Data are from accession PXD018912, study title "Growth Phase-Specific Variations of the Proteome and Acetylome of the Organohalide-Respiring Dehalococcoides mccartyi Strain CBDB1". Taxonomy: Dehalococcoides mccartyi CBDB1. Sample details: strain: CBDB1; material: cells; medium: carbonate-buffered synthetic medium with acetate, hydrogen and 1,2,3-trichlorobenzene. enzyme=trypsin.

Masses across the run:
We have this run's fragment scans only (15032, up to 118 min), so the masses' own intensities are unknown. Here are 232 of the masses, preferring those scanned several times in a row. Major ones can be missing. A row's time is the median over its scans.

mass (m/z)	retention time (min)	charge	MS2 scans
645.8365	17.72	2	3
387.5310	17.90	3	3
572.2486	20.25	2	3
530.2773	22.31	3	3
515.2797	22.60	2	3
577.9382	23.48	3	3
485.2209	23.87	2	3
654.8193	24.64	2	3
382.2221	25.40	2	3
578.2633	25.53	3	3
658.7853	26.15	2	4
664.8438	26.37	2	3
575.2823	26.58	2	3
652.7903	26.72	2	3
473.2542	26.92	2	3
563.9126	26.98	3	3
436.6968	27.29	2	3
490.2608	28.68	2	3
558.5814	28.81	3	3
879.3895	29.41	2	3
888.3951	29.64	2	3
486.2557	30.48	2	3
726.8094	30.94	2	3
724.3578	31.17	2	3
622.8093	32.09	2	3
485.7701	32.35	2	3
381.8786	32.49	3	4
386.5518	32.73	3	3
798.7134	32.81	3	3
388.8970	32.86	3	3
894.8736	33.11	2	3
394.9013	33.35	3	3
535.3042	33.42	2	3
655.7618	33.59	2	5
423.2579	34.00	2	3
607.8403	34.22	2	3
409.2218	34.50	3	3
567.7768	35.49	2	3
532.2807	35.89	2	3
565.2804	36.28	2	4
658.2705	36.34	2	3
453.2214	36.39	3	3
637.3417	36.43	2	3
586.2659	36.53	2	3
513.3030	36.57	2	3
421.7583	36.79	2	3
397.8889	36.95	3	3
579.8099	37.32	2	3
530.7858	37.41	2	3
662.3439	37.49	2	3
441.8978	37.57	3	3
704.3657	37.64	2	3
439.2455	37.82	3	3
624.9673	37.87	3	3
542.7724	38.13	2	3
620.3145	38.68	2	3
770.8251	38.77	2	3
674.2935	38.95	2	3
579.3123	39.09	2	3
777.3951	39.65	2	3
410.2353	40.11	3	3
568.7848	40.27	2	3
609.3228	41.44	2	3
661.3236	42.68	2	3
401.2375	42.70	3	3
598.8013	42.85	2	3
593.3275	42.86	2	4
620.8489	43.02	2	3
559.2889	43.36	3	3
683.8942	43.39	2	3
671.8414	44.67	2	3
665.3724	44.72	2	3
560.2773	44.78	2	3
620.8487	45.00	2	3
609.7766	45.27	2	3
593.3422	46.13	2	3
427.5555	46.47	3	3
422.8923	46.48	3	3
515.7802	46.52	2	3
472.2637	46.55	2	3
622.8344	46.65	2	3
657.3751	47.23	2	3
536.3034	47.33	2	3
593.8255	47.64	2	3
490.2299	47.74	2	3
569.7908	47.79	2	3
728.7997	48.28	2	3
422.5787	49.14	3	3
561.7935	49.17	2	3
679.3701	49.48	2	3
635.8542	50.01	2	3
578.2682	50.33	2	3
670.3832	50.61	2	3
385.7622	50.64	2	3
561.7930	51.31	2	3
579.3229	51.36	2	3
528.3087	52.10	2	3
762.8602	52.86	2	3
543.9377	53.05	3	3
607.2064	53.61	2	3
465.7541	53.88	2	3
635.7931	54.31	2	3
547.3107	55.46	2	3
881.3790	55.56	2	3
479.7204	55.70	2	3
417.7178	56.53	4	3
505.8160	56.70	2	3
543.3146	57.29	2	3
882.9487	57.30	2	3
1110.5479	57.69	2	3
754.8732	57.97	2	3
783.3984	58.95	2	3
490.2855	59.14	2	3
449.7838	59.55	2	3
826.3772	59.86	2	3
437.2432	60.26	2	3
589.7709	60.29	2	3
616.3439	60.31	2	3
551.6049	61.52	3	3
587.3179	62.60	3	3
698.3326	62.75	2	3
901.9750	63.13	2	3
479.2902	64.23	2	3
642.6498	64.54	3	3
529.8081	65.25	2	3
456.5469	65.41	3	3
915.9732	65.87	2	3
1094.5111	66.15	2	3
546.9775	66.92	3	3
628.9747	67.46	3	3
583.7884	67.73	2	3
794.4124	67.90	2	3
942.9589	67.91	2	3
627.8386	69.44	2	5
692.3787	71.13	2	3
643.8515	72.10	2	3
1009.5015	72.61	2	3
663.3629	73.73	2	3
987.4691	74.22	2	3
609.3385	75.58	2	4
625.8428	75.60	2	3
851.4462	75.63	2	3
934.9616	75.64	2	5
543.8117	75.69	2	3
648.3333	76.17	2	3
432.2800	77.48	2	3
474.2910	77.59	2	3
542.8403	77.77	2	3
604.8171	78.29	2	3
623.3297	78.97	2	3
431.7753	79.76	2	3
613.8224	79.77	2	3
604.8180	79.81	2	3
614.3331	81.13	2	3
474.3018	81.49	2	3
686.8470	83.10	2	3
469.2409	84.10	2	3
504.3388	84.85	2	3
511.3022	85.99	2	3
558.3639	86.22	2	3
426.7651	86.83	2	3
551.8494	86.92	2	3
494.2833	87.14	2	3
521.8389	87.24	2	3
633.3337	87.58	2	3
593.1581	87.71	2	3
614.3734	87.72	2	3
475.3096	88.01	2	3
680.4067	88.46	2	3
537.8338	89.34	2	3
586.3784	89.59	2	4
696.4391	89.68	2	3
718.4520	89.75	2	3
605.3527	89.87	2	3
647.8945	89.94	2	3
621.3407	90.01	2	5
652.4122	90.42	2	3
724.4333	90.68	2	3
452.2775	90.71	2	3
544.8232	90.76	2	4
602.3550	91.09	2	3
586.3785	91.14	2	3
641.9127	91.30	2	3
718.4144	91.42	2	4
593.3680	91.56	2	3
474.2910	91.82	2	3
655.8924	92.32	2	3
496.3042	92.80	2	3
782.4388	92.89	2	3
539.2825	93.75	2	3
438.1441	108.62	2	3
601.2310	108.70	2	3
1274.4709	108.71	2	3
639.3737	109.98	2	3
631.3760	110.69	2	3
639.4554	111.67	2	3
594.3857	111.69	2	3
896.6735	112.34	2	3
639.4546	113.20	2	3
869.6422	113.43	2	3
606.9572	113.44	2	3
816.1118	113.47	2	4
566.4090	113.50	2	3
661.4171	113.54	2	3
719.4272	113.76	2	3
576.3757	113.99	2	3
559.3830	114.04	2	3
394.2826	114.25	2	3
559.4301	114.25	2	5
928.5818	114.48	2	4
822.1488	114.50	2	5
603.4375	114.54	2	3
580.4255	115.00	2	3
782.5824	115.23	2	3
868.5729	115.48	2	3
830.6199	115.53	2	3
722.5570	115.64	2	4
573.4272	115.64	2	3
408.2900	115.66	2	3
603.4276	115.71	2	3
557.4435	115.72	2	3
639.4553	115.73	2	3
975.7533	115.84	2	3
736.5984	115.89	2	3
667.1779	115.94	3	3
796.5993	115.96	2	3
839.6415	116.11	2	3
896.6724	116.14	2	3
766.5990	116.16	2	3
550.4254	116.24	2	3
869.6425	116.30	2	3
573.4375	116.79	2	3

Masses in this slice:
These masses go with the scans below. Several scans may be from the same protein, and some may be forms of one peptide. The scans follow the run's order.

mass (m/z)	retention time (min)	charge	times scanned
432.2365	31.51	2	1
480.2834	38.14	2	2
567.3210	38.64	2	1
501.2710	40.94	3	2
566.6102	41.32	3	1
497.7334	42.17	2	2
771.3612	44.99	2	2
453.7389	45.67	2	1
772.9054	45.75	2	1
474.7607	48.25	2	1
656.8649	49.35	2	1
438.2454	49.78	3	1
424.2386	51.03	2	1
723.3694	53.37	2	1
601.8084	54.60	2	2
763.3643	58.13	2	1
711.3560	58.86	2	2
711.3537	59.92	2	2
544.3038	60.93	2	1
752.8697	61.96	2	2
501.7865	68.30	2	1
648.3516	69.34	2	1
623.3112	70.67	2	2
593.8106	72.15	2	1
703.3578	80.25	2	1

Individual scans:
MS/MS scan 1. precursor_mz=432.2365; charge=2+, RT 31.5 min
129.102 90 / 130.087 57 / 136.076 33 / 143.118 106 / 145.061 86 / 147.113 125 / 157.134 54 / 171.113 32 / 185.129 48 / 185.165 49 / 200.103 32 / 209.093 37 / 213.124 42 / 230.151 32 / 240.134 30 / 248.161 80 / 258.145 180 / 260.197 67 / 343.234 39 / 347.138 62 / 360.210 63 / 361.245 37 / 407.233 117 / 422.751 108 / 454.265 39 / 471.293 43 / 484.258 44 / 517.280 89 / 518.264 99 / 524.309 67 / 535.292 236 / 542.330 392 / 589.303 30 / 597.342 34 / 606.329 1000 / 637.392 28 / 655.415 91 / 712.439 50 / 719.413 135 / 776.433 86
Peak assignments: 147.113 y1, 260.197 y2, 407.233 y3, 535.292 y4, 606.329 y5, 719.413 y6, 360.210 y6++, 776.433 y7, 145.061 b2, 258.145 b3, 129.102 y1-H2O, 130.087 y1-NH3, 343.234 y3-CH4SO, 471.293 y4-CH4SO, 517.280 y4-H2O, 518.264 y4-NH3, 542.330 y5-CH4SO, 589.303 y5-NH3, 655.415 y6-CH4SO, 712.439 y7-CH4SO, 240.134 b3-H2O, 230.151 a3, 143.118 int. GL-CO, 157.134 int. LA-CO, 171.113 int. GL, 185.129 int. LA, 200.103 int. AQ, 347.138 int. AQM[+15.9949]
Candidate: SGLAQM[+15.9949]LK
Confidence: 0.99
Source protein: Pyridoxal 5'-phosphate synthase subunit PdxS (pdxS, Q3ZZB8)

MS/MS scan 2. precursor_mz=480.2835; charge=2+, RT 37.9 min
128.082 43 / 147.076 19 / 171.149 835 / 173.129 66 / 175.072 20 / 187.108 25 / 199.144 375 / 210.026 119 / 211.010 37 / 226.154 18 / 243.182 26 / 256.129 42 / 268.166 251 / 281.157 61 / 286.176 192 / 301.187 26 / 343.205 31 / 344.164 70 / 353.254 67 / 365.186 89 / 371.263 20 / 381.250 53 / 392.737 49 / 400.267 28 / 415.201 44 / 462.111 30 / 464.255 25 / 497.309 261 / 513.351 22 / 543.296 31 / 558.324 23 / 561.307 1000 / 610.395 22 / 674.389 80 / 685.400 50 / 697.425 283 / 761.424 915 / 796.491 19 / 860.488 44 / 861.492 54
Peak assignments: 365.186 y3, 464.255 y4, 561.307 y5, 281.157 y5++, 674.389 y6, 761.424 y7, 860.488 y8, 199.144 b2, 286.176 b3, 301.187 y3-CH4SO, 497.309 y5-CH4SO, 610.395 y6-CH4SO, 697.425 y7-CH4SO, 796.491 y8-CH4SO, 268.166 b3-H2O, 381.250 b4-H2O, 171.149 a2, 187.108 int. VS, 344.164 int. PVM[+15.9949], 415.201 int. PVM[+15.9949]A
Candidate: VVSIPVM[+15.9949]AK
Confidence: 0.99
Source protein: Pyridoxal 5'-phosphate synthase subunit PdxS (pdxS, Q3ZZB8)

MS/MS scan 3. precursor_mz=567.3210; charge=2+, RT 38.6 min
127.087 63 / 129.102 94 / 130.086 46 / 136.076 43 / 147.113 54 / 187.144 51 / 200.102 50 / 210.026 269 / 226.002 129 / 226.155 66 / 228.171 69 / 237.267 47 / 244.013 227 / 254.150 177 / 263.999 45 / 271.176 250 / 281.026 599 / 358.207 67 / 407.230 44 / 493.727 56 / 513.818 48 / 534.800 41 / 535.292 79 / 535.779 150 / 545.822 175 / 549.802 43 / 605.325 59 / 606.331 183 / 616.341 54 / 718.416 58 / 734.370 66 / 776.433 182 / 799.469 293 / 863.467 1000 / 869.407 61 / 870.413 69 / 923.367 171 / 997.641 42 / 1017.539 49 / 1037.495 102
Compared with scan 1, the neutral mass is about 270.17 Da heavier. The peaks in common include scan 1's y1, y3, y4, y5 and y7.
Peak assignments: 147.113 y1, 407.230 y3, 535.292 y4, 606.331 y5, 776.433 y7, 863.467 y8, 271.176 b2, 358.207 b3, 129.102 y1-H2O, 130.086 y1-NH3, 799.469 y8-CH4SO, 1017.539 y9-NH3, 254.150 b2-NH3
Candidate: VK[+43.0058]SGLAQM[+15.9949]LK
Confidence: 0.75
Next best: [+43.0058]-VKSGLAQM[+15.9949]LK (0.15)
Too few site-determining ions to place the modification firmly.
Source protein: Pyridoxal 5'-phosphate synthase subunit PdxS (pdxS, Q3ZZB8)

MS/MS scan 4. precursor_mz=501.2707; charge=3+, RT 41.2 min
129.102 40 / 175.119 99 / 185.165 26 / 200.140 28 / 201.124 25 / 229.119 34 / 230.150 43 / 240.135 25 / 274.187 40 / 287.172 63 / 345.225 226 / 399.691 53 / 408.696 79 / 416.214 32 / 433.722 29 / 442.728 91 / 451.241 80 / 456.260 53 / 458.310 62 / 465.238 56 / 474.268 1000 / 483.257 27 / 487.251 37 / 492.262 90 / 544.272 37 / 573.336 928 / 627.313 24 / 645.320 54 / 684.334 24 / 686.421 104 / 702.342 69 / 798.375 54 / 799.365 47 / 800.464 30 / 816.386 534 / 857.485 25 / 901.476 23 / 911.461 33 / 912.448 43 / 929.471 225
Peak assignments: 175.119 y1, 274.187 y2, 345.225 y3, 474.268 y4, 573.336 y5, 686.421 y6, 800.464 y7, 857.485 y8, 230.150 b2, 287.172 b3, 416.214 b4, 487.251 b5, 544.272 b6, 645.320 b7, 702.342 b8, 816.386 b9, 408.696 b9++, 929.471 b10, 465.238 b10++, 456.260 y4-H2O, 627.313 b7-H2O, 684.334 b8-H2O, 798.375 b9-H2O, 799.365 b9-NH3, 399.691 b9-H2O++, 911.461 b10-H2O, 912.448 b10-NH3, 901.476 a10, 201.124 int. VE-CO, 229.119 int. VE
Candidate: TKGEAGTGNIVEAVR
Confidence: 0.98
Source protein: Pyridoxal 5'-phosphate synthase subunit PdxS (pdxS, Q3ZZB8)

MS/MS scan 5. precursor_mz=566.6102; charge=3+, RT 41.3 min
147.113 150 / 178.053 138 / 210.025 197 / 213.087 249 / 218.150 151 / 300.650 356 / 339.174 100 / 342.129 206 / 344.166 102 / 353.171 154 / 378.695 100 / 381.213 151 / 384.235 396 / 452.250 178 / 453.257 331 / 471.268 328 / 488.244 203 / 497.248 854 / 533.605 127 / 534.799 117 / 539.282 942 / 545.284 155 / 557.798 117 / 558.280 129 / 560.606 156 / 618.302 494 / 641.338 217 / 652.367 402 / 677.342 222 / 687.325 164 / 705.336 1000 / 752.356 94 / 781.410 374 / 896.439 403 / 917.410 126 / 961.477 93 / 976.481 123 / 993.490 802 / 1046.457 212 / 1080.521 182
Peak assignments: 147.113 y1, 218.150 y2, 381.213 y3, 452.250 y4, 539.282 y5, 652.367 y6, 781.410 y7, 896.439 y8, 993.490 y9, 497.248 y9++, 1080.521 y10, 384.235 b3, 471.268 b4, 618.302 b5, 705.336 b6, 353.171 b6++, 917.410 b8, 1046.457 b9, 488.244 y9-H2O++, 453.257 b4-H2O, 300.650 b5-H2O++, 641.338 b6-CH4SO, 687.325 b6-H2O, 344.166 b6-H2O++, 677.342 a6, 560.606 precursor-H2O+++, 213.087 int. PD, 342.129 int. PDE
Candidate: RVQSM[+15.9949]SPDELSAYAK
Confidence: 0.99
Source protein: Pyridoxal 5'-phosphate synthase subunit PdxS (pdxS, Q3ZZB8)

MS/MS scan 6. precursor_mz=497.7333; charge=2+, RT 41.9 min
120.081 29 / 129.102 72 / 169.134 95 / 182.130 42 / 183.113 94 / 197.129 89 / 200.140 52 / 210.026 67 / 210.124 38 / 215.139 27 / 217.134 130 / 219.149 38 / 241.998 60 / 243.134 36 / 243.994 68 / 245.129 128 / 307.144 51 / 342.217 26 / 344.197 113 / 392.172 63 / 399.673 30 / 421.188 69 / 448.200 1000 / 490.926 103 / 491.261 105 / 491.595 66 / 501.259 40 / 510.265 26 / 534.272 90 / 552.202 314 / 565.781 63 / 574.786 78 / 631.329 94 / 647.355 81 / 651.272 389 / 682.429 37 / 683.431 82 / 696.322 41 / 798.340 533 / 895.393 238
Peak assignments: 392.172 y3, 552.202 y4, 651.272 y5, 798.340 y6, 399.673 y6++, 895.393 y7, 448.200 y7++, 197.129 b2, 344.197 b3, 169.134 a2, 217.134 int. PF-CO, 245.129 int. PF, 120.081 F immonium
Candidate: VPFVC[+57.0215]GC[+57.0215]R
Confidence: 0.99
Source protein: Pyridoxal 5'-phosphate synthase subunit PdxS (pdxS, Q3ZZB8)

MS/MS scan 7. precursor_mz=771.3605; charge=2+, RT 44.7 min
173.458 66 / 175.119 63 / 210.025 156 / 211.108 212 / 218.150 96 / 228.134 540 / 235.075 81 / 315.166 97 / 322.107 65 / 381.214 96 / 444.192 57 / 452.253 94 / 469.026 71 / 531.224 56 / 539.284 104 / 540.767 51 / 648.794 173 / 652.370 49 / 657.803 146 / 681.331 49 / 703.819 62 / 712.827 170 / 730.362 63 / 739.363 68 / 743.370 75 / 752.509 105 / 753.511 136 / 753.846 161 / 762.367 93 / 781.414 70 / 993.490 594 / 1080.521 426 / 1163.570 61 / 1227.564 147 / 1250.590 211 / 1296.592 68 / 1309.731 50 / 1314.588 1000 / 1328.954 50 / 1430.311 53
Relative to scan 5, this peptide measures about 156.10 Da lighter. The peaks in common include that scan's y2, y3, y4, y5, y6, y7, y9 and y10. Shifted by that mass: scan 5's b3 to 228.134 (b2 here), b4 to 315.166 (b3 here).
Peak assignments: 218.150 y2, 381.214 y3, 452.253 y4, 539.284 y5, 652.370 y6, 781.414 y7, 993.490 y9, 1080.521 y10, 540.767 y10++, 1227.564 y11, 1314.588 y12, 657.803 y12++, 228.134 b2, 315.166 b3, 1250.590 y12-CH4SO, 1296.592 y12-H2O, 648.794 y12-H2O++, 712.827 y13-H2O++, 211.108 b2-NH3, 444.192 b4-H2O, 531.224 b5-H2O, 739.363 precursor-CH4SO++, 762.367 precursor-H2O++, 235.075 int. SM[+15.9949], 322.107 int. SM[+15.9949]S
Candidate: VQSM[+15.9949]SPDELSAYAK
Confidence: 0.99
Source protein: Pyridoxal 5'-phosphate synthase subunit PdxS (pdxS, Q3ZZB8)

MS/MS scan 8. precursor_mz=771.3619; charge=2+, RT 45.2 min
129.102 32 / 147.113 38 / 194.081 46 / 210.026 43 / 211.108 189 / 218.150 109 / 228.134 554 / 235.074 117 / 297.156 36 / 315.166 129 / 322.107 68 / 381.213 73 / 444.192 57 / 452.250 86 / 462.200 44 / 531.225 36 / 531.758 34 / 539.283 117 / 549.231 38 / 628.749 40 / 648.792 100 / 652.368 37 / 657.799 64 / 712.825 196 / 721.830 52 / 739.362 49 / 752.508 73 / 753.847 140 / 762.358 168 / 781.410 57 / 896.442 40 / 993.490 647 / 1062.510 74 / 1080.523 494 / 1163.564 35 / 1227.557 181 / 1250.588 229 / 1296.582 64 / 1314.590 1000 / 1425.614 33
The same precursor as scan 7. Recurring here: scan 7's y5, y6, y7, y9, y10, y11, y12 and y12++.
Peak assignments: 147.113 y1, 218.150 y2, 381.213 y3, 452.250 y4, 539.283 y5, 652.368 y6, 781.410 y7, 896.442 y8, 993.490 y9, 1080.523 y10, 1227.557 y11, 1314.590 y12, 657.799 y12++, 721.830 y13++, 228.134 b2, 315.166 b3, 462.200 b4, 549.231 b5, 129.102 y1-H2O, 1062.510 y10-H2O, 531.758 y10-H2O++, 1163.564 y11-CH4SO, 1250.588 y12-CH4SO, 1296.582 y12-H2O, 648.792 y12-H2O++, 1425.614 y13-NH3, 712.825 y13-H2O++, 211.108 b2-NH3, 297.156 b3-H2O, 444.192 b4-H2O, 531.225 b5-H2O, 739.362 precursor-CH4SO++, 762.358 precursor-H2O++, 235.074 int. SM[+15.9949], 322.107 int. SM[+15.9949]S
Candidate: VQSM[+15.9949]SPDELSAYAK
Confidence: 0.99
Source protein: Pyridoxal 5'-phosphate synthase subunit PdxS (pdxS, Q3ZZB8)

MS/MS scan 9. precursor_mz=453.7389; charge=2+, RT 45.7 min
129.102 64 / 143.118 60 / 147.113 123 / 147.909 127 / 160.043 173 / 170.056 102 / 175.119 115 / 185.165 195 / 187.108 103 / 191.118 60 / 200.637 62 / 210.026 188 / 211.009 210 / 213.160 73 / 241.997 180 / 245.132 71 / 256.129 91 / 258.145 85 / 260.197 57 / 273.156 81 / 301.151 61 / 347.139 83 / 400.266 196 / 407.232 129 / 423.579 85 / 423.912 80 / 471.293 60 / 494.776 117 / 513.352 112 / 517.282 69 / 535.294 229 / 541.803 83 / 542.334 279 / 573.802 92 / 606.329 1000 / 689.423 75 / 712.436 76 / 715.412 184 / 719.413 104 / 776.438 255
Relative to scan 1, this peptide measures about 43.00 Da heavier. Shared peaks include scan 1's y1, y2, y3, y4, y5, y6 and y7. Moved by the same mass: that scan's b3 to 301.151.
Peak assignments: 147.113 y1, 260.197 y2, 407.232 y3, 535.294 y4, 606.329 y5, 719.413 y6, 776.438 y7, 301.151 b3, 129.102 y1-H2O, 471.293 y4-CH4SO, 517.282 y4-H2O, 542.334 y5-CH4SO, 712.436 y7-CH4SO, 170.056 b2-H2O, 273.156 a3, 347.139 int. AQM[+15.9949]
Candidate: [+43.0058]-SGLAQM[+15.9949]LK
Confidence: 0.90
Source protein: Pyridoxal 5'-phosphate synthase subunit PdxS (pdxS, Q3ZZB8)

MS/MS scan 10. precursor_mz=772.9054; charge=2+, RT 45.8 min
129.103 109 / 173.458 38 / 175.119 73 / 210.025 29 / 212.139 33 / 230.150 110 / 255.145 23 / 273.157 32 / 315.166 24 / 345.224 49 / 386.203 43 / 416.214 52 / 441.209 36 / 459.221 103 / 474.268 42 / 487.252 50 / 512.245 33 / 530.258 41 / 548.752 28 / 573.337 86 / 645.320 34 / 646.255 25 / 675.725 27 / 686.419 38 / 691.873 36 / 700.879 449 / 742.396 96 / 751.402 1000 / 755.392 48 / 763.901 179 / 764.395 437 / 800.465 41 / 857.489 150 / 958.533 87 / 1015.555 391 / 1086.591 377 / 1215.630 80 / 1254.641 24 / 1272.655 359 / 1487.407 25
Compared with scan 4, the neutral mass is about 43.01 Da heavier. The peaks in common include scan 4's y1, y3, y4, y5, y6, y7 and y8. Shifted by that mass: that scan's b2 to 273.157, b4 to 459.221, b5 to 530.258.
Peak assignments: 175.119 y1, 345.224 y3, 474.268 y4, 573.337 y5, 686.419 y6, 800.465 y7, 857.489 y8, 958.533 y9, 1015.555 y10, 1086.591 y11, 1215.630 y12, 1272.655 y13, 700.879 y14++, 273.157 b2, 459.221 b4, 530.258 b5, 1254.641 y13-H2O, 691.873 y14-H2O++, 255.145 b2-H2O, 441.209 b4-H2O, 512.245 b5-H2O, 763.901 precursor-H2O++, 764.395 precursor-NH3++, 315.166 int. KGE, 386.203 int. KGEA
Candidate: [+43.0058]-TKGEAGTGNIVEAVR
Confidence: 0.85
Source protein: Pyridoxal 5'-phosphate synthase subunit PdxS (pdxS, Q3ZZB8)

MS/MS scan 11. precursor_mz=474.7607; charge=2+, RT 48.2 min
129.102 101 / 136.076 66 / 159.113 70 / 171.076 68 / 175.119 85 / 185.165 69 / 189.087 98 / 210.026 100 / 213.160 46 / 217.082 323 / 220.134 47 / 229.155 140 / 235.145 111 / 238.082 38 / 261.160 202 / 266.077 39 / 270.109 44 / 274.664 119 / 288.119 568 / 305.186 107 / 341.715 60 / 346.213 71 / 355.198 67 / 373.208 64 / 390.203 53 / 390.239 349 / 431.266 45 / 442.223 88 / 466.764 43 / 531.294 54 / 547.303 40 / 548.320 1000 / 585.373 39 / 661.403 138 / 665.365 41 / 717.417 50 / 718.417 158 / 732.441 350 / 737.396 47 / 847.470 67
Peak assignments: 175.119 y1, 548.320 y4, 274.664 y4++, 661.403 y5, 732.441 y6, 847.470 y7, 217.082 b2, 288.119 b3, 531.294 y4-NH3, 270.109 b3-H2O, 189.087 a2, 136.076 Y immonium
Candidate: TDALPLYR
Confidence: 0.99
Source protein: YjbQ family protein (cbdbA150, A0A916KLL1)

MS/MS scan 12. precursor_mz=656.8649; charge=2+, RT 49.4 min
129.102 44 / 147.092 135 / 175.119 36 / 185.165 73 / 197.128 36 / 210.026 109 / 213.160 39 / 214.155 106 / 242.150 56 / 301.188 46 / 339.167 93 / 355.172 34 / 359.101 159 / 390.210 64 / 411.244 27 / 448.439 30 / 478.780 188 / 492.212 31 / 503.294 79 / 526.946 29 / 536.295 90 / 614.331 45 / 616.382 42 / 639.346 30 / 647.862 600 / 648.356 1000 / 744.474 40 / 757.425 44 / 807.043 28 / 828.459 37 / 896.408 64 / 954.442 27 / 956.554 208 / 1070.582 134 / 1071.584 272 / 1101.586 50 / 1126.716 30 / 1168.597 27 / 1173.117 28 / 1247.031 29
Peak assignments: 175.119 y1, 390.210 y3, 503.294 y4, 616.382 y5, 744.474 y6, 956.554 y8, 478.780 y8++, 1071.584 y9, 536.295 y9++, 242.150 b2, 339.167 b3-H2O, 214.155 a2, 647.862 precursor-H2O++, 648.356 precursor-NH3++
Candidate: QIDPDKLISQR
Confidence: 0.99
Source protein: Pyridoxal 5'-phosphate synthase subunit PdxS (pdxS, Q3ZZB8)

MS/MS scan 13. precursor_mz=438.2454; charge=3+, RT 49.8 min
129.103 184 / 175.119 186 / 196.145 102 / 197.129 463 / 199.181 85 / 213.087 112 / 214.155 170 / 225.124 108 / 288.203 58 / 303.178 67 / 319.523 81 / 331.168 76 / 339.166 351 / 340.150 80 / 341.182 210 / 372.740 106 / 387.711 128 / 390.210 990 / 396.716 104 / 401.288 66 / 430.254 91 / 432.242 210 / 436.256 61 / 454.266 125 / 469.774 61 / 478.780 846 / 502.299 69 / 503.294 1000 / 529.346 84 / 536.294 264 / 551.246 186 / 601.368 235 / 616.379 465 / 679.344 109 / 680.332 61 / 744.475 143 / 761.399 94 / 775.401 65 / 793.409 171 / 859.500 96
The same neutral mass as scan 12, at another charge and at about the same time. Recurring here: scan 12's y1, y3, y4, y5, y6, y8++ and y9++.
Peak assignments: 175.119 y1, 303.178 y2, 390.210 y3, 503.294 y4, 616.379 y5, 744.475 y6, 372.740 y6++, 859.500 y7, 430.254 y7++, 478.780 y8++, 319.523 y8+++, 536.294 y9++, 469.774 y8-H2O++, 225.124 b2-NH3, 339.166 b3-H2O, 340.150 b3-NH3, 551.246 b5-H2O, 679.344 b6-H2O, 680.332 b6-NH3, 793.409 b7-NH3, 396.716 b7-H2O++, 214.155 a2, 432.242 precursor-H2O+++, 213.087 int. DP, 341.182 int. PDK, 454.266 int. PDKL
Candidate: QIDPDKLISQR
Confidence: 0.99
Source protein: Pyridoxal 5'-phosphate synthase subunit PdxS (pdxS, Q3ZZB8)

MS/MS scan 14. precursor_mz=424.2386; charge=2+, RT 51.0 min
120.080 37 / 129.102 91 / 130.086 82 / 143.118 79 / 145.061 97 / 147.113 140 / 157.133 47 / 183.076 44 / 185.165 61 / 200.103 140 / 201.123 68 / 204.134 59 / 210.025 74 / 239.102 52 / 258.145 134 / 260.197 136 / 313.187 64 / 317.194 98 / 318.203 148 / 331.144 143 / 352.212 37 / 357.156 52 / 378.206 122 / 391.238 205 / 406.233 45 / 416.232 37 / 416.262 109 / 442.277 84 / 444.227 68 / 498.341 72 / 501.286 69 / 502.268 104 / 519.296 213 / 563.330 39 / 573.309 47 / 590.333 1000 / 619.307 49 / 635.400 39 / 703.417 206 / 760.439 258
Against scan 1, this peptide measures about 16.00 Da lighter. The peaks in common include that scan's b2, b3, y1 and y2. Shifted by that mass, divided by the ion's charge: that scan's y3 to 391.238, y4 to 519.296, y5 to 590.333, y6 to 703.417, y6++ to 352.212.
Peak assignments: 147.113 y1, 260.197 y2, 391.238 y3, 519.296 y4, 590.333 y5, 703.417 y6, 352.212 y6++, 760.439 y7, 145.061 b2, 258.145 b3, 129.102 y1-H2O, 130.086 y1-NH3, 501.286 y4-H2O, 502.268 y4-NH3, 573.309 y5-NH3, 200.103 int. AQ, 313.187 int. LAQ, 331.144 int. AQM, 444.227 int. LAQM
Candidate: SGLAQMLK
Confidence: 0.99
Source protein: Pyridoxal 5'-phosphate synthase subunit PdxS (pdxS, Q3ZZB8)

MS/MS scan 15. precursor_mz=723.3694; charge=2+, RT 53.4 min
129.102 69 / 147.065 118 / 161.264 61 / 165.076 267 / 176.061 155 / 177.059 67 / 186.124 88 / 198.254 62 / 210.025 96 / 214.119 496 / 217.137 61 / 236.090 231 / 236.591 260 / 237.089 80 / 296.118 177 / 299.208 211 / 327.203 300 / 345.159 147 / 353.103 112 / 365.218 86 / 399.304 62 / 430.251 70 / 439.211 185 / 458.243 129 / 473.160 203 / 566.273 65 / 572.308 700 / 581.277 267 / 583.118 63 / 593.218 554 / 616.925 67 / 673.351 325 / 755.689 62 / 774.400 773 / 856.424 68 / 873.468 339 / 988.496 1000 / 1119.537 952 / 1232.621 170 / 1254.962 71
Peak assignments: 572.308 y5, 673.351 y6, 774.400 y7, 873.468 y8, 988.496 y9, 1119.537 y10, 1232.621 y11, 214.119 b3, 327.203 b4, 458.243 b5, 129.102 y1-H2O, 856.424 b9-H2O, 186.124 a3, 299.208 a4, 430.251 a5
Candidate: GGVIMDVTTPEQAK
Confidence: 0.99
Source protein: Pyridoxal 5'-phosphate synthase subunit PdxS (pdxS, Q3ZZB8)

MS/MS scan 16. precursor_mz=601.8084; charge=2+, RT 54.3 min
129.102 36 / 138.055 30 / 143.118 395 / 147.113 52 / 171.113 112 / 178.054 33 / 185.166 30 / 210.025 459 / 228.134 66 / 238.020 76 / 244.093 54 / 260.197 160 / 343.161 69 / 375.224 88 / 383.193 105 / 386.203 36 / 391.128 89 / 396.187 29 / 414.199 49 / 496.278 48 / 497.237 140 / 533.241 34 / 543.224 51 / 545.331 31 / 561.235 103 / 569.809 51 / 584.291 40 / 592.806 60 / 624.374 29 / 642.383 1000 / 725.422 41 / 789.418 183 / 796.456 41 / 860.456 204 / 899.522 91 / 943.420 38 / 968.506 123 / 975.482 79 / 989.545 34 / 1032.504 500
Peak assignments: 147.113 y1, 260.197 y2, 375.224 y3, 545.331 y5, 642.383 y6, 789.418 y7, 860.456 y8, 975.482 y9, 1032.504 y10, 171.113 b2, 228.134 b3, 343.161 b4, 414.199 b5, 561.235 b6, 943.420 b10, 129.102 y1-H2O, 624.374 y6-H2O, 725.422 y7-CH4SO, 386.203 y7-H2O++, 796.456 y8-CH4SO, 968.506 y10-CH4SO, 396.187 b5-H2O, 497.237 b6-CH4SO, 543.224 b6-H2O, 143.118 a2, 533.241 a6, 569.809 precursor-CH4SO++, 592.806 precursor-H2O++, 244.093 int. GDA, 383.193 int. PGLD, 391.128 int. GDAM[+15.9949], 496.278 int. PGLDI
Candidate: GLGDAM[+15.9949]PGLDIK
Confidence: 0.99
Source protein: Pyridoxal 5'-phosphate synthase subunit PdxS (pdxS, Q3ZZB8)

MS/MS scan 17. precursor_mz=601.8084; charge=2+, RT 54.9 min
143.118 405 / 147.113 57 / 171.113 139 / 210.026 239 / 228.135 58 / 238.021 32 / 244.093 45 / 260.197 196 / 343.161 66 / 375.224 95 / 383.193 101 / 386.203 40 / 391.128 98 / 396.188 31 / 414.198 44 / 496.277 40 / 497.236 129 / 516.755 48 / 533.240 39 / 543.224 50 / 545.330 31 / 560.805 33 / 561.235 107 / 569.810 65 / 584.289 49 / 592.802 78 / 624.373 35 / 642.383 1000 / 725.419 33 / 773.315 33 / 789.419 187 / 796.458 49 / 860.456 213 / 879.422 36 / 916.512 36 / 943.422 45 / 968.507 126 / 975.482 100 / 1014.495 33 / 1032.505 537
The same precursor as scan 16. The peaks in common include scan 16's y2, y3, y5, y6, y7, y8, y9 and y10.
Peak assignments: 147.113 y1, 260.197 y2, 375.224 y3, 545.330 y5, 642.383 y6, 789.419 y7, 860.456 y8, 975.482 y9, 1032.505 y10, 516.755 y10++, 171.113 b2, 228.135 b3, 343.161 b4, 414.198 b5, 561.235 b6, 943.422 b10, 624.373 y6-H2O, 725.419 y7-CH4SO, 386.203 y7-H2O++, 796.458 y8-CH4SO, 968.507 y10-CH4SO, 1014.495 y10-H2O, 396.188 b5-H2O, 497.236 b6-CH4SO, 543.224 b6-H2O, 879.422 b10-CH4SO, 143.118 a2, 533.240 a6, 569.810 precursor-CH4SO++, 592.802 precursor-H2O++, 244.093 int. GDA, 383.193 int. PGLD, 391.128 int. GDAM[+15.9949], 496.277 int. PGLDI
Candidate: GLGDAM[+15.9949]PGLDIK
Confidence: 0.99
Source protein: Pyridoxal 5'-phosphate synthase subunit PdxS (pdxS, Q3ZZB8)

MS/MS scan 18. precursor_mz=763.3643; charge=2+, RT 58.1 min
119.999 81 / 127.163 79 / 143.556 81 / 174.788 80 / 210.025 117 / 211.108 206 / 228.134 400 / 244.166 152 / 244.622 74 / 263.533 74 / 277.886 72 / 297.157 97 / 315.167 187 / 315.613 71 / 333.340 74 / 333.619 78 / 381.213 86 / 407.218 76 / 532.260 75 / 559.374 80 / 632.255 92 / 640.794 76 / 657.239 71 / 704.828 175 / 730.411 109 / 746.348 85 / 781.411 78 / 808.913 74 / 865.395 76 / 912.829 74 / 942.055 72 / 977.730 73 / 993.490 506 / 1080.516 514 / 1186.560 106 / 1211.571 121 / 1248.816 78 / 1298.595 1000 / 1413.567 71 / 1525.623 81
Against scan 7, the neutral mass is about 15.99 Da lighter. Recurring here: that scan's b2, b3, y3, y7, y9 and y10. Shifted by that mass: that scan's y11 to 1211.571, y12 to 1298.595.
Peak assignments: 381.213 y3, 781.411 y7, 993.490 y9, 1080.516 y10, 1211.571 y11, 1298.595 y12, 228.134 b2, 315.167 b3, 640.794 y12-H2O++, 704.828 y13-H2O++, 211.108 b2-NH3, 297.157 b3-H2O
Candidate: VQSMSPDELSAYAK
Confidence: 0.90
Source protein: Pyridoxal 5'-phosphate synthase subunit PdxS (pdxS, Q3ZZB8)

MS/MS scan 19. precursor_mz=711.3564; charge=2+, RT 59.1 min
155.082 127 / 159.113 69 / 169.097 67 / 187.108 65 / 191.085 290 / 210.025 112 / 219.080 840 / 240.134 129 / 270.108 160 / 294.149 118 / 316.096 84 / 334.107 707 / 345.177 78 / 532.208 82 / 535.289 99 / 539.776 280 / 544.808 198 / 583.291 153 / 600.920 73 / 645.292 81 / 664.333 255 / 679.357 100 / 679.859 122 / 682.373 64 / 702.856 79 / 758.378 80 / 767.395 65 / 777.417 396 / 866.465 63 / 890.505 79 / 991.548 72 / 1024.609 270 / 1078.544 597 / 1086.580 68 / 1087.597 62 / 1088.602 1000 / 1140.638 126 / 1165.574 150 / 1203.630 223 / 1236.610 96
Peak assignments: 294.149 y2, 535.289 y4, 664.333 y5, 777.417 y6, 890.505 y7, 991.548 y8, 1088.602 y9, 544.808 y9++, 1203.630 y10, 219.080 b2, 334.107 b3, 532.208 b5, 645.292 b6, 758.378 b7, 1024.609 y9-CH4SO, 155.082 b2-CH4SO, 270.108 b3-CH4SO, 316.096 b3-H2O, 191.085 a2, 679.357 precursor-CH4SO++, 682.373 int. PTIIEQ, 679.859 precursor-CH4SO++ iso1
Candidate: M[+15.9949]ADPTIIEQIM[+15.9949]K
Confidence: 0.99
Source protein: Pyridoxal 5'-phosphate synthase subunit PdxS (pdxS, Q3ZZB8)

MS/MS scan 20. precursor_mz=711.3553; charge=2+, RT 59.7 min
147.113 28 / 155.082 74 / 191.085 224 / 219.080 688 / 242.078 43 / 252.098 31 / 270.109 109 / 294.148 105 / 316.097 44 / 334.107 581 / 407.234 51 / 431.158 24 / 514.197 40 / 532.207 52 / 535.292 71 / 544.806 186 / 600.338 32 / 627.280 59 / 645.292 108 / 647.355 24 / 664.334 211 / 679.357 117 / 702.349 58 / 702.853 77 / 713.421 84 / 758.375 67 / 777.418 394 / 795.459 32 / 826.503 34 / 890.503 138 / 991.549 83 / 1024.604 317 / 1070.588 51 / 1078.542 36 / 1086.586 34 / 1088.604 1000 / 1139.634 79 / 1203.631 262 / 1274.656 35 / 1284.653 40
Same precursor as scan 19. Shared peaks include that scan's y4, y5, y6, y7, y8, y9, y9++ and y10.
Peak assignments: 147.113 y1, 294.148 y2, 407.234 y3, 535.292 y4, 664.334 y5, 777.418 y6, 890.503 y7, 991.549 y8, 1088.604 y9, 544.806 y9++, 1203.631 y10, 1274.656 y11, 219.080 b2, 334.107 b3, 431.158 b4, 532.207 b5, 645.292 b6, 758.375 b7, 600.338 y5-CH4SO, 713.421 y6-CH4SO, 826.503 y7-CH4SO, 1024.604 y9-CH4SO, 1070.588 y9-H2O, 1139.634 y10-CH4SO, 155.082 b2-CH4SO, 270.109 b3-CH4SO, 316.097 b3-H2O, 514.197 b5-H2O, 627.280 b6-H2O, 191.085 a2, 679.357 precursor-CH4SO++, 702.349 precursor-H2O++, 702.853 precursor-H2O++ iso1
Candidate: M[+15.9949]ADPTIIEQIM[+15.9949]K
Confidence: 0.99
Source protein: Pyridoxal 5'-phosphate synthase subunit PdxS (pdxS, Q3ZZB8)

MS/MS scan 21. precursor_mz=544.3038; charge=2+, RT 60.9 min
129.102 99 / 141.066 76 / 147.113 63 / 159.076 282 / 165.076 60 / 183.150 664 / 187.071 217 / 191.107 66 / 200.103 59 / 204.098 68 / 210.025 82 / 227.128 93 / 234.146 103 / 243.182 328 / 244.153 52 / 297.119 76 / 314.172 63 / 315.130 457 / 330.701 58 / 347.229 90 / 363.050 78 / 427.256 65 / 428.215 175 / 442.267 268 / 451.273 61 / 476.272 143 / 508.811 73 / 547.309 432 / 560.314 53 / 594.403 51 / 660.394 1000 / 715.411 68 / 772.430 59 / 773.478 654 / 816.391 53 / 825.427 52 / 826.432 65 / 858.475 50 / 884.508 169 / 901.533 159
Peak assignments: 147.113 y1, 234.146 y2, 347.229 y3, 476.272 y4, 547.309 y5, 660.394 y6, 330.701 y6++, 773.478 y7, 901.533 y8, 451.273 y8++, 187.071 b2, 315.130 b3, 428.215 b4, 129.102 y1-H2O, 884.508 y8-NH3, 442.267 y8-H2O++, 297.119 b3-H2O, 159.076 a2, 200.103 int. AQ, 314.172 int. LAE, 427.256 int. ILAE
Candidate: DAQILAEISK
Confidence: 0.99
Source protein: Pyridoxal 5'-phosphate synthase subunit PdxS (pdxS, Q3ZZB8)

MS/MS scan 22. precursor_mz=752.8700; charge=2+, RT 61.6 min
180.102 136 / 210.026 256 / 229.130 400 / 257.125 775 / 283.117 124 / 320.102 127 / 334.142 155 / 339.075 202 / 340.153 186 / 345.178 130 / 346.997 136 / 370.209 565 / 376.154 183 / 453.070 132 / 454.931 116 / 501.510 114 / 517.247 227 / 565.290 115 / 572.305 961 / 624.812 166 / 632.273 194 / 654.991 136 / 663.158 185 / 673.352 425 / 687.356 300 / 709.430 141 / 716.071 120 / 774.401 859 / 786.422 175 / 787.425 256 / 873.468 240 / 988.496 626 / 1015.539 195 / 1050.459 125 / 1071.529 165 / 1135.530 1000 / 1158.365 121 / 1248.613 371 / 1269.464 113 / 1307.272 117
Relative to scan 15, this peptide measures about 59.00 Da heavier. Recurring here: scan 15's y5, y6, y7, y8 and y9. Shifted by that mass: scan 15's b5 to 517.247.
Peak assignments: 572.305 y5, 673.352 y6, 774.401 y7, 873.468 y8, 988.496 y9, 1135.530 y10, 1248.613 y11, 624.812 y11++, 257.125 b3, 370.209 b4, 517.247 b5, 632.273 b6, 1071.529 y10-CH4SO, 229.130 a3, 376.154 int. IM[+15.9949]D
Candidate: [+43.0058]-GGVIM[+15.9949]DVTTPEQAK
Confidence: 0.85
Source protein: Pyridoxal 5'-phosphate synthase subunit PdxS (pdxS, Q3ZZB8)

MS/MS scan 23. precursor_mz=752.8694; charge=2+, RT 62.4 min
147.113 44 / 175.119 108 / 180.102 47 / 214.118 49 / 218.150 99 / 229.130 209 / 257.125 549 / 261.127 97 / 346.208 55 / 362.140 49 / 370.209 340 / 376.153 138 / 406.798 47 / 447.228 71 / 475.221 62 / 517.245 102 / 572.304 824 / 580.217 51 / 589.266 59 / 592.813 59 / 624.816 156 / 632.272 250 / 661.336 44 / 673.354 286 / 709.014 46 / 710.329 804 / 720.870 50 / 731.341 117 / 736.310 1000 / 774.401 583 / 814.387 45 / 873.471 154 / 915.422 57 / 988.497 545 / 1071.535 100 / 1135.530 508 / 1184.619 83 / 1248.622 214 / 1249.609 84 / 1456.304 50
The same precursor as scan 22. Recurring here: that scan's y5, y6, y7, y8, y9, y10, y11 and y11++.
Peak assignments: 147.113 y1, 218.150 y2, 346.208 y3, 572.304 y5, 673.354 y6, 774.401 y7, 873.471 y8, 988.497 y9, 1135.530 y10, 1248.622 y11, 624.816 y11++, 257.125 b3, 370.209 b4, 517.245 b5, 632.272 b6, 731.341 b7, 1071.535 y10-CH4SO, 1184.619 y11-CH4SO, 592.813 y11-CH4SO++, 915.422 b9-H2O, 229.130 a3, 720.870 precursor-CH4SO++, 261.127 int. IM[+15.9949], 362.140 int. M[+15.9949]DV, 376.153 int. IM[+15.9949]D, 475.221 int. VIM[+15.9949]D
Candidate: [+43.0058]-GGVIM[+15.9949]DVTTPEQAK
Confidence: 0.80
Source protein: Pyridoxal 5'-phosphate synthase subunit PdxS (pdxS, Q3ZZB8), if the peptide is right

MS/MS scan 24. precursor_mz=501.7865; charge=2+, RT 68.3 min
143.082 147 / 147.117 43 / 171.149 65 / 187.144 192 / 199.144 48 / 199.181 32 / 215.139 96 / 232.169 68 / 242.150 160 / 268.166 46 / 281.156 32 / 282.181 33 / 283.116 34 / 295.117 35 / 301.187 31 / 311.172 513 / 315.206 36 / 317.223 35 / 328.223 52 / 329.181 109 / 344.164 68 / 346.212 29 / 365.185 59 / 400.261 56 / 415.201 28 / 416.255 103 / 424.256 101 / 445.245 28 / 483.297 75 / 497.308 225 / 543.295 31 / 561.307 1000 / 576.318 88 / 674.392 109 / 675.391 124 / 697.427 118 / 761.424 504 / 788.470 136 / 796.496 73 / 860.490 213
Relative to scan 2, this peptide measures about 43.01 Da heavier. Shared peaks include scan 2's y3, y5, y5++, y6, y7 and y8. Shifted by that mass: that scan's b2 to 242.150, b3 to 329.181.
Peak assignments: 365.185 y3, 561.307 y5, 281.156 y5++, 674.392 y6, 761.424 y7, 860.490 y8, 143.082 b1, 242.150 b2, 329.181 b3, 497.308 y5-CH4SO, 697.427 y7-CH4SO, 796.496 y8-CH4SO, 311.172 b3-H2O, 424.256 b4-H2O, 301.187 a3, 344.164 int. PVM[+15.9949], 415.201 int. PVM[+15.9949]A
Candidate: [+43.0058]-VVSIPVM[+15.9949]AK
Confidence: 0.85
Source protein: Pyridoxal 5'-phosphate synthase subunit PdxS (pdxS, Q3ZZB8)

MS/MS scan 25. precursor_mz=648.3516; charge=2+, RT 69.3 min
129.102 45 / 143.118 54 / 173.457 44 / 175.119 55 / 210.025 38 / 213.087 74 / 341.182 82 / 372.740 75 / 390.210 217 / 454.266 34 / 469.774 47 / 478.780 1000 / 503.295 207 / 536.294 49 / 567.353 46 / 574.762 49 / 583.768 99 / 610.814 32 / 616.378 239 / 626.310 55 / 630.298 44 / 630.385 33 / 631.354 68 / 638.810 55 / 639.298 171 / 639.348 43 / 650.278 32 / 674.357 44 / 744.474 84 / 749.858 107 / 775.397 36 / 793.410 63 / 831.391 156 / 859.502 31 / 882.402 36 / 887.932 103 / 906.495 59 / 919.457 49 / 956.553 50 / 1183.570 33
Relative to scan 13, this peptide measures about 17.03 Da lighter. Recurring here: that scan's y3, y4, y5, y6, y6++, y7, y8++ and y9++.
Peak assignments: 175.119 y1, 390.210 y3, 503.295 y4, 616.378 y5, 744.474 y6, 372.740 y6++, 859.502 y7, 956.553 y8, 478.780 y8++, 536.294 y9++, 793.410 b7, 906.495 b8, 469.774 y8-H2O++, 775.397 b7-H2O, 639.348 precursor-H2O++, 213.087 int. DP, 341.182 int. PDK, 454.266 int. PDKL, 567.353 int. PDKLI
Candidate: [-17.0265]-QIDPDKLISQR
Confidence: 0.99
Source protein: Pyridoxal 5'-phosphate synthase subunit PdxS (pdxS, Q3ZZB8)

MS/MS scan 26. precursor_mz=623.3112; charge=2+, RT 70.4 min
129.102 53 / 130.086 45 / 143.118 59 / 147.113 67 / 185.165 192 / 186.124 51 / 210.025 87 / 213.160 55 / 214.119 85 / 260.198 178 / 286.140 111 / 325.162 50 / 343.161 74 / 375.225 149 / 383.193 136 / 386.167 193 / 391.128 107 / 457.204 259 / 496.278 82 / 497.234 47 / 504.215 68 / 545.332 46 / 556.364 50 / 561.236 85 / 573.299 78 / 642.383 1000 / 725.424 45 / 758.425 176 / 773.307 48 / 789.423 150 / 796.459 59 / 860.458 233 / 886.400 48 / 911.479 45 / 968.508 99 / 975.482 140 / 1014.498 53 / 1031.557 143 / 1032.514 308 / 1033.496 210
Relative to scan 16, the neutral mass is about 43.01 Da heavier. The peaks in common include scan 16's y2, y3, y5, y6, y7, y8, y9 and y10. Shifted by that mass: scan 16's b2 to 214.119, b4 to 386.167, b5 to 457.204.
Peak assignments: 147.113 y1, 260.198 y2, 375.225 y3, 545.332 y5, 642.383 y6, 789.423 y7, 860.458 y8, 975.482 y9, 1032.514 y10, 573.299 y11++, 214.119 b2, 386.167 b4, 457.204 b5, 129.102 y1-H2O, 130.086 y1-NH3, 725.424 y7-CH4SO, 796.459 y8-CH4SO, 968.508 y10-CH4SO, 1014.498 y10-H2O, 186.124 a2, 286.140 int. LGD, 383.193 int. PGLD, 391.128 int. GDAM[+15.9949], 496.278 int. PGLDI
Candidate: [+43.0058]-GLGDAM[+15.9949]PGLDIK
Confidence: 0.90
Source protein: Pyridoxal 5'-phosphate synthase subunit PdxS (pdxS, Q3ZZB8)

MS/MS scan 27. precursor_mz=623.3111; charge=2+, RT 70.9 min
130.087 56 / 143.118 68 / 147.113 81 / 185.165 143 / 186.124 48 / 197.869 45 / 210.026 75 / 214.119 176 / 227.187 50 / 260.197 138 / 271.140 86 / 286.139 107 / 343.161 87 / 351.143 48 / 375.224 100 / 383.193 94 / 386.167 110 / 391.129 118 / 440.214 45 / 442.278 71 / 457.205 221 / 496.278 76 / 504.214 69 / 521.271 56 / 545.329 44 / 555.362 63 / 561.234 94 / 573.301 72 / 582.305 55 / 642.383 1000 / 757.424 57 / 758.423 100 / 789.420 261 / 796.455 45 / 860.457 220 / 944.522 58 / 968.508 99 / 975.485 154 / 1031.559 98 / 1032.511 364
Same precursor as scan 26. Shared peaks include scan 26's y3, y5, y6, y7, y8, y9, y10 and y11++.
Peak assignments: 147.113 y1, 260.197 y2, 375.224 y3, 545.329 y5, 642.383 y6, 789.420 y7, 860.457 y8, 975.485 y9, 1032.511 y10, 573.301 y11++, 214.119 b2, 271.140 b3, 386.167 b4, 457.205 b5, 130.087 y1-NH3, 796.455 y8-CH4SO, 968.508 y10-CH4SO, 186.124 a2, 286.139 int. LGD, 383.193 int. PGLD, 391.129 int. GDAM[+15.9949], 496.278 int. PGLDI
Candidate: [+43.0058]-GLGDAM[+15.9949]PGLDIK
Confidence: 0.85
Source protein: Pyridoxal 5'-phosphate synthase subunit PdxS (pdxS, Q3ZZB8)

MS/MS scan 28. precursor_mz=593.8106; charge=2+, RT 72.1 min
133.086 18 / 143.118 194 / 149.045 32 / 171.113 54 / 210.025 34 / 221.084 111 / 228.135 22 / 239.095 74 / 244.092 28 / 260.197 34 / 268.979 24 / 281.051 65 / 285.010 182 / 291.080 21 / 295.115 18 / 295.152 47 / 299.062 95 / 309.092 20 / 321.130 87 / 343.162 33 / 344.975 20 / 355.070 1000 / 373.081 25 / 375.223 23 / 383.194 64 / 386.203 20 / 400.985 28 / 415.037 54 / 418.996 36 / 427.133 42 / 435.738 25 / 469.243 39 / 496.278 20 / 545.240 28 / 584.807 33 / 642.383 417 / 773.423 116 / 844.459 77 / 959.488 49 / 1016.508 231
Relative to scan 16, this peptide measures about 16.00 Da lighter. Recurring here: scan 16's b2, b3, b4, y2, y3 and y6. Shifted by that mass: that scan's b6 to 545.240, y7 to 773.423, y8 to 844.459, y9 to 959.488, y10 to 1016.508.
Peak assignments: 260.197 y2, 375.223 y3, 642.383 y6, 773.423 y7, 844.459 y8, 959.488 y9, 1016.508 y10, 171.113 b2, 228.135 b3, 343.162 b4, 545.240 b6, 143.118 a2, 584.807 precursor-H2O++, 244.092 int. GDA, 383.194 int. PGLD, 496.278 int. PGLDI
Candidate: GLGDAMPGLDIK
Confidence: 0.99
Source protein: Pyridoxal 5'-phosphate synthase subunit PdxS (pdxS, Q3ZZB8)

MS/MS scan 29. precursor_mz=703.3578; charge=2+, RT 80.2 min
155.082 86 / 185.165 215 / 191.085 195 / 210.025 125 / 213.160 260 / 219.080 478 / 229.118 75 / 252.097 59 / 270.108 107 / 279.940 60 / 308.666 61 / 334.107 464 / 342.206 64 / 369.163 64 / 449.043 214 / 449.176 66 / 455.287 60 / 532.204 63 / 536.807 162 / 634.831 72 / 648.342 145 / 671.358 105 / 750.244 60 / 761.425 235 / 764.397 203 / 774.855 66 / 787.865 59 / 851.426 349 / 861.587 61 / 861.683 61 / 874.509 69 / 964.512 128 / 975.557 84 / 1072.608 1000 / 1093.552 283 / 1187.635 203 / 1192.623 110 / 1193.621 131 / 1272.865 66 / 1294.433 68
Against scan 20, this peptide measures about 16.00 Da lighter. Recurring here: that scan's b2, b3 and b5. Moved by the same mass: that scan's y5 to 648.342, y6 to 761.425, y7 to 874.509, y8 to 975.557, y9 to 1072.608.
Peak assignments: 648.342 y5, 761.425 y6, 874.509 y7, 975.557 y8, 1072.608 y9, 536.807 y9++, 1187.635 y10, 219.080 b2, 334.107 b3, 532.204 b5, 155.082 b2-CH4SO, 270.108 b3-CH4SO, 191.085 a2, 671.358 precursor-CH4SO++
Candidate: M[+15.9949]ADPTIIEQIMK
Confidence: 0.99
Source protein: Pyridoxal 5'-phosphate synthase subunit PdxS (pdxS, Q3ZZB8)

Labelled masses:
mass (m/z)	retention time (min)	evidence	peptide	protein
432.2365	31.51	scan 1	SGLAQM[+15.9949]LK	pdxS
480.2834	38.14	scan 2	VVSIPVM[+15.9949]AK	pdxS
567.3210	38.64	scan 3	VK[+43.0058]SGLAQM[+15.9949]LK (site uncertain)	pdxS
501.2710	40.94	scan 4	TKGEAGTGNIVEAVR	pdxS
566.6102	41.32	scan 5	RVQSM[+15.9949]SPDELSAYAK	pdxS
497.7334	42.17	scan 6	VPFVC[+57.0215]GC[+57.0215]R	pdxS
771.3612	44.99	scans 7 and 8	VQSM[+15.9949]SPDELSAYAK	pdxS
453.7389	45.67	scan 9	[+43.0058]-SGLAQM[+15.9949]LK	pdxS
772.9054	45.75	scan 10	[+43.0058]-TKGEAGTGNIVEAVR	pdxS
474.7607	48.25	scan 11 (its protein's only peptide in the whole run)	TDALPLYR	cbdbA150 (rests on one peptide)
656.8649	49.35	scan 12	QIDPDKLISQR	pdxS
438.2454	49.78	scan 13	QIDPDKLISQR	pdxS
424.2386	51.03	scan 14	SGLAQMLK	pdxS
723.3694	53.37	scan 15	GGVIMDVTTPEQAK	pdxS
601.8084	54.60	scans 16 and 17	GLGDAM[+15.9949]PGLDIK	pdxS
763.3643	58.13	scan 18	VQSMSPDELSAYAK	pdxS
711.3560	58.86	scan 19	M[+15.9949]ADPTIIEQIM[+15.9949]K	pdxS
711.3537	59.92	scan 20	M[+15.9949]ADPTIIEQIM[+15.9949]K	pdxS
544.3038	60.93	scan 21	DAQILAEISK	pdxS
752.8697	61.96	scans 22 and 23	[+43.0058]-GGVIM[+15.9949]DVTTPEQAK	pdxS
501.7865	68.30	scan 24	[+43.0058]-VVSIPVM[+15.9949]AK	pdxS
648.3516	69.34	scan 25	[-17.0265]-QIDPDKLISQR	pdxS
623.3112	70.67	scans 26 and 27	[+43.0058]-GLGDAM[+15.9949]PGLDIK	pdxS
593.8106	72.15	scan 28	GLGDAMPGLDIK	pdxS
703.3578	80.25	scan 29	M[+15.9949]ADPTIIEQIMK	pdxS

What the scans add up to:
- Scans 1, 2, 3, 4, 5, 6, 7, 8, 9, 10, 12, 13, 14, 15, 16, 17, 18, 19, 20, 21, 22, 24, 25, 26, 27, 28 and 29: 12 peptides of Pyridoxal 5'-phosphate synthase subunit PdxS (pdxS, Q3ZZB8). These scans cover residues 8-31, 60-80, 122-129, 147-161, 172-186 and 259-291 of its 293 residues. Scan 23 may belong here too.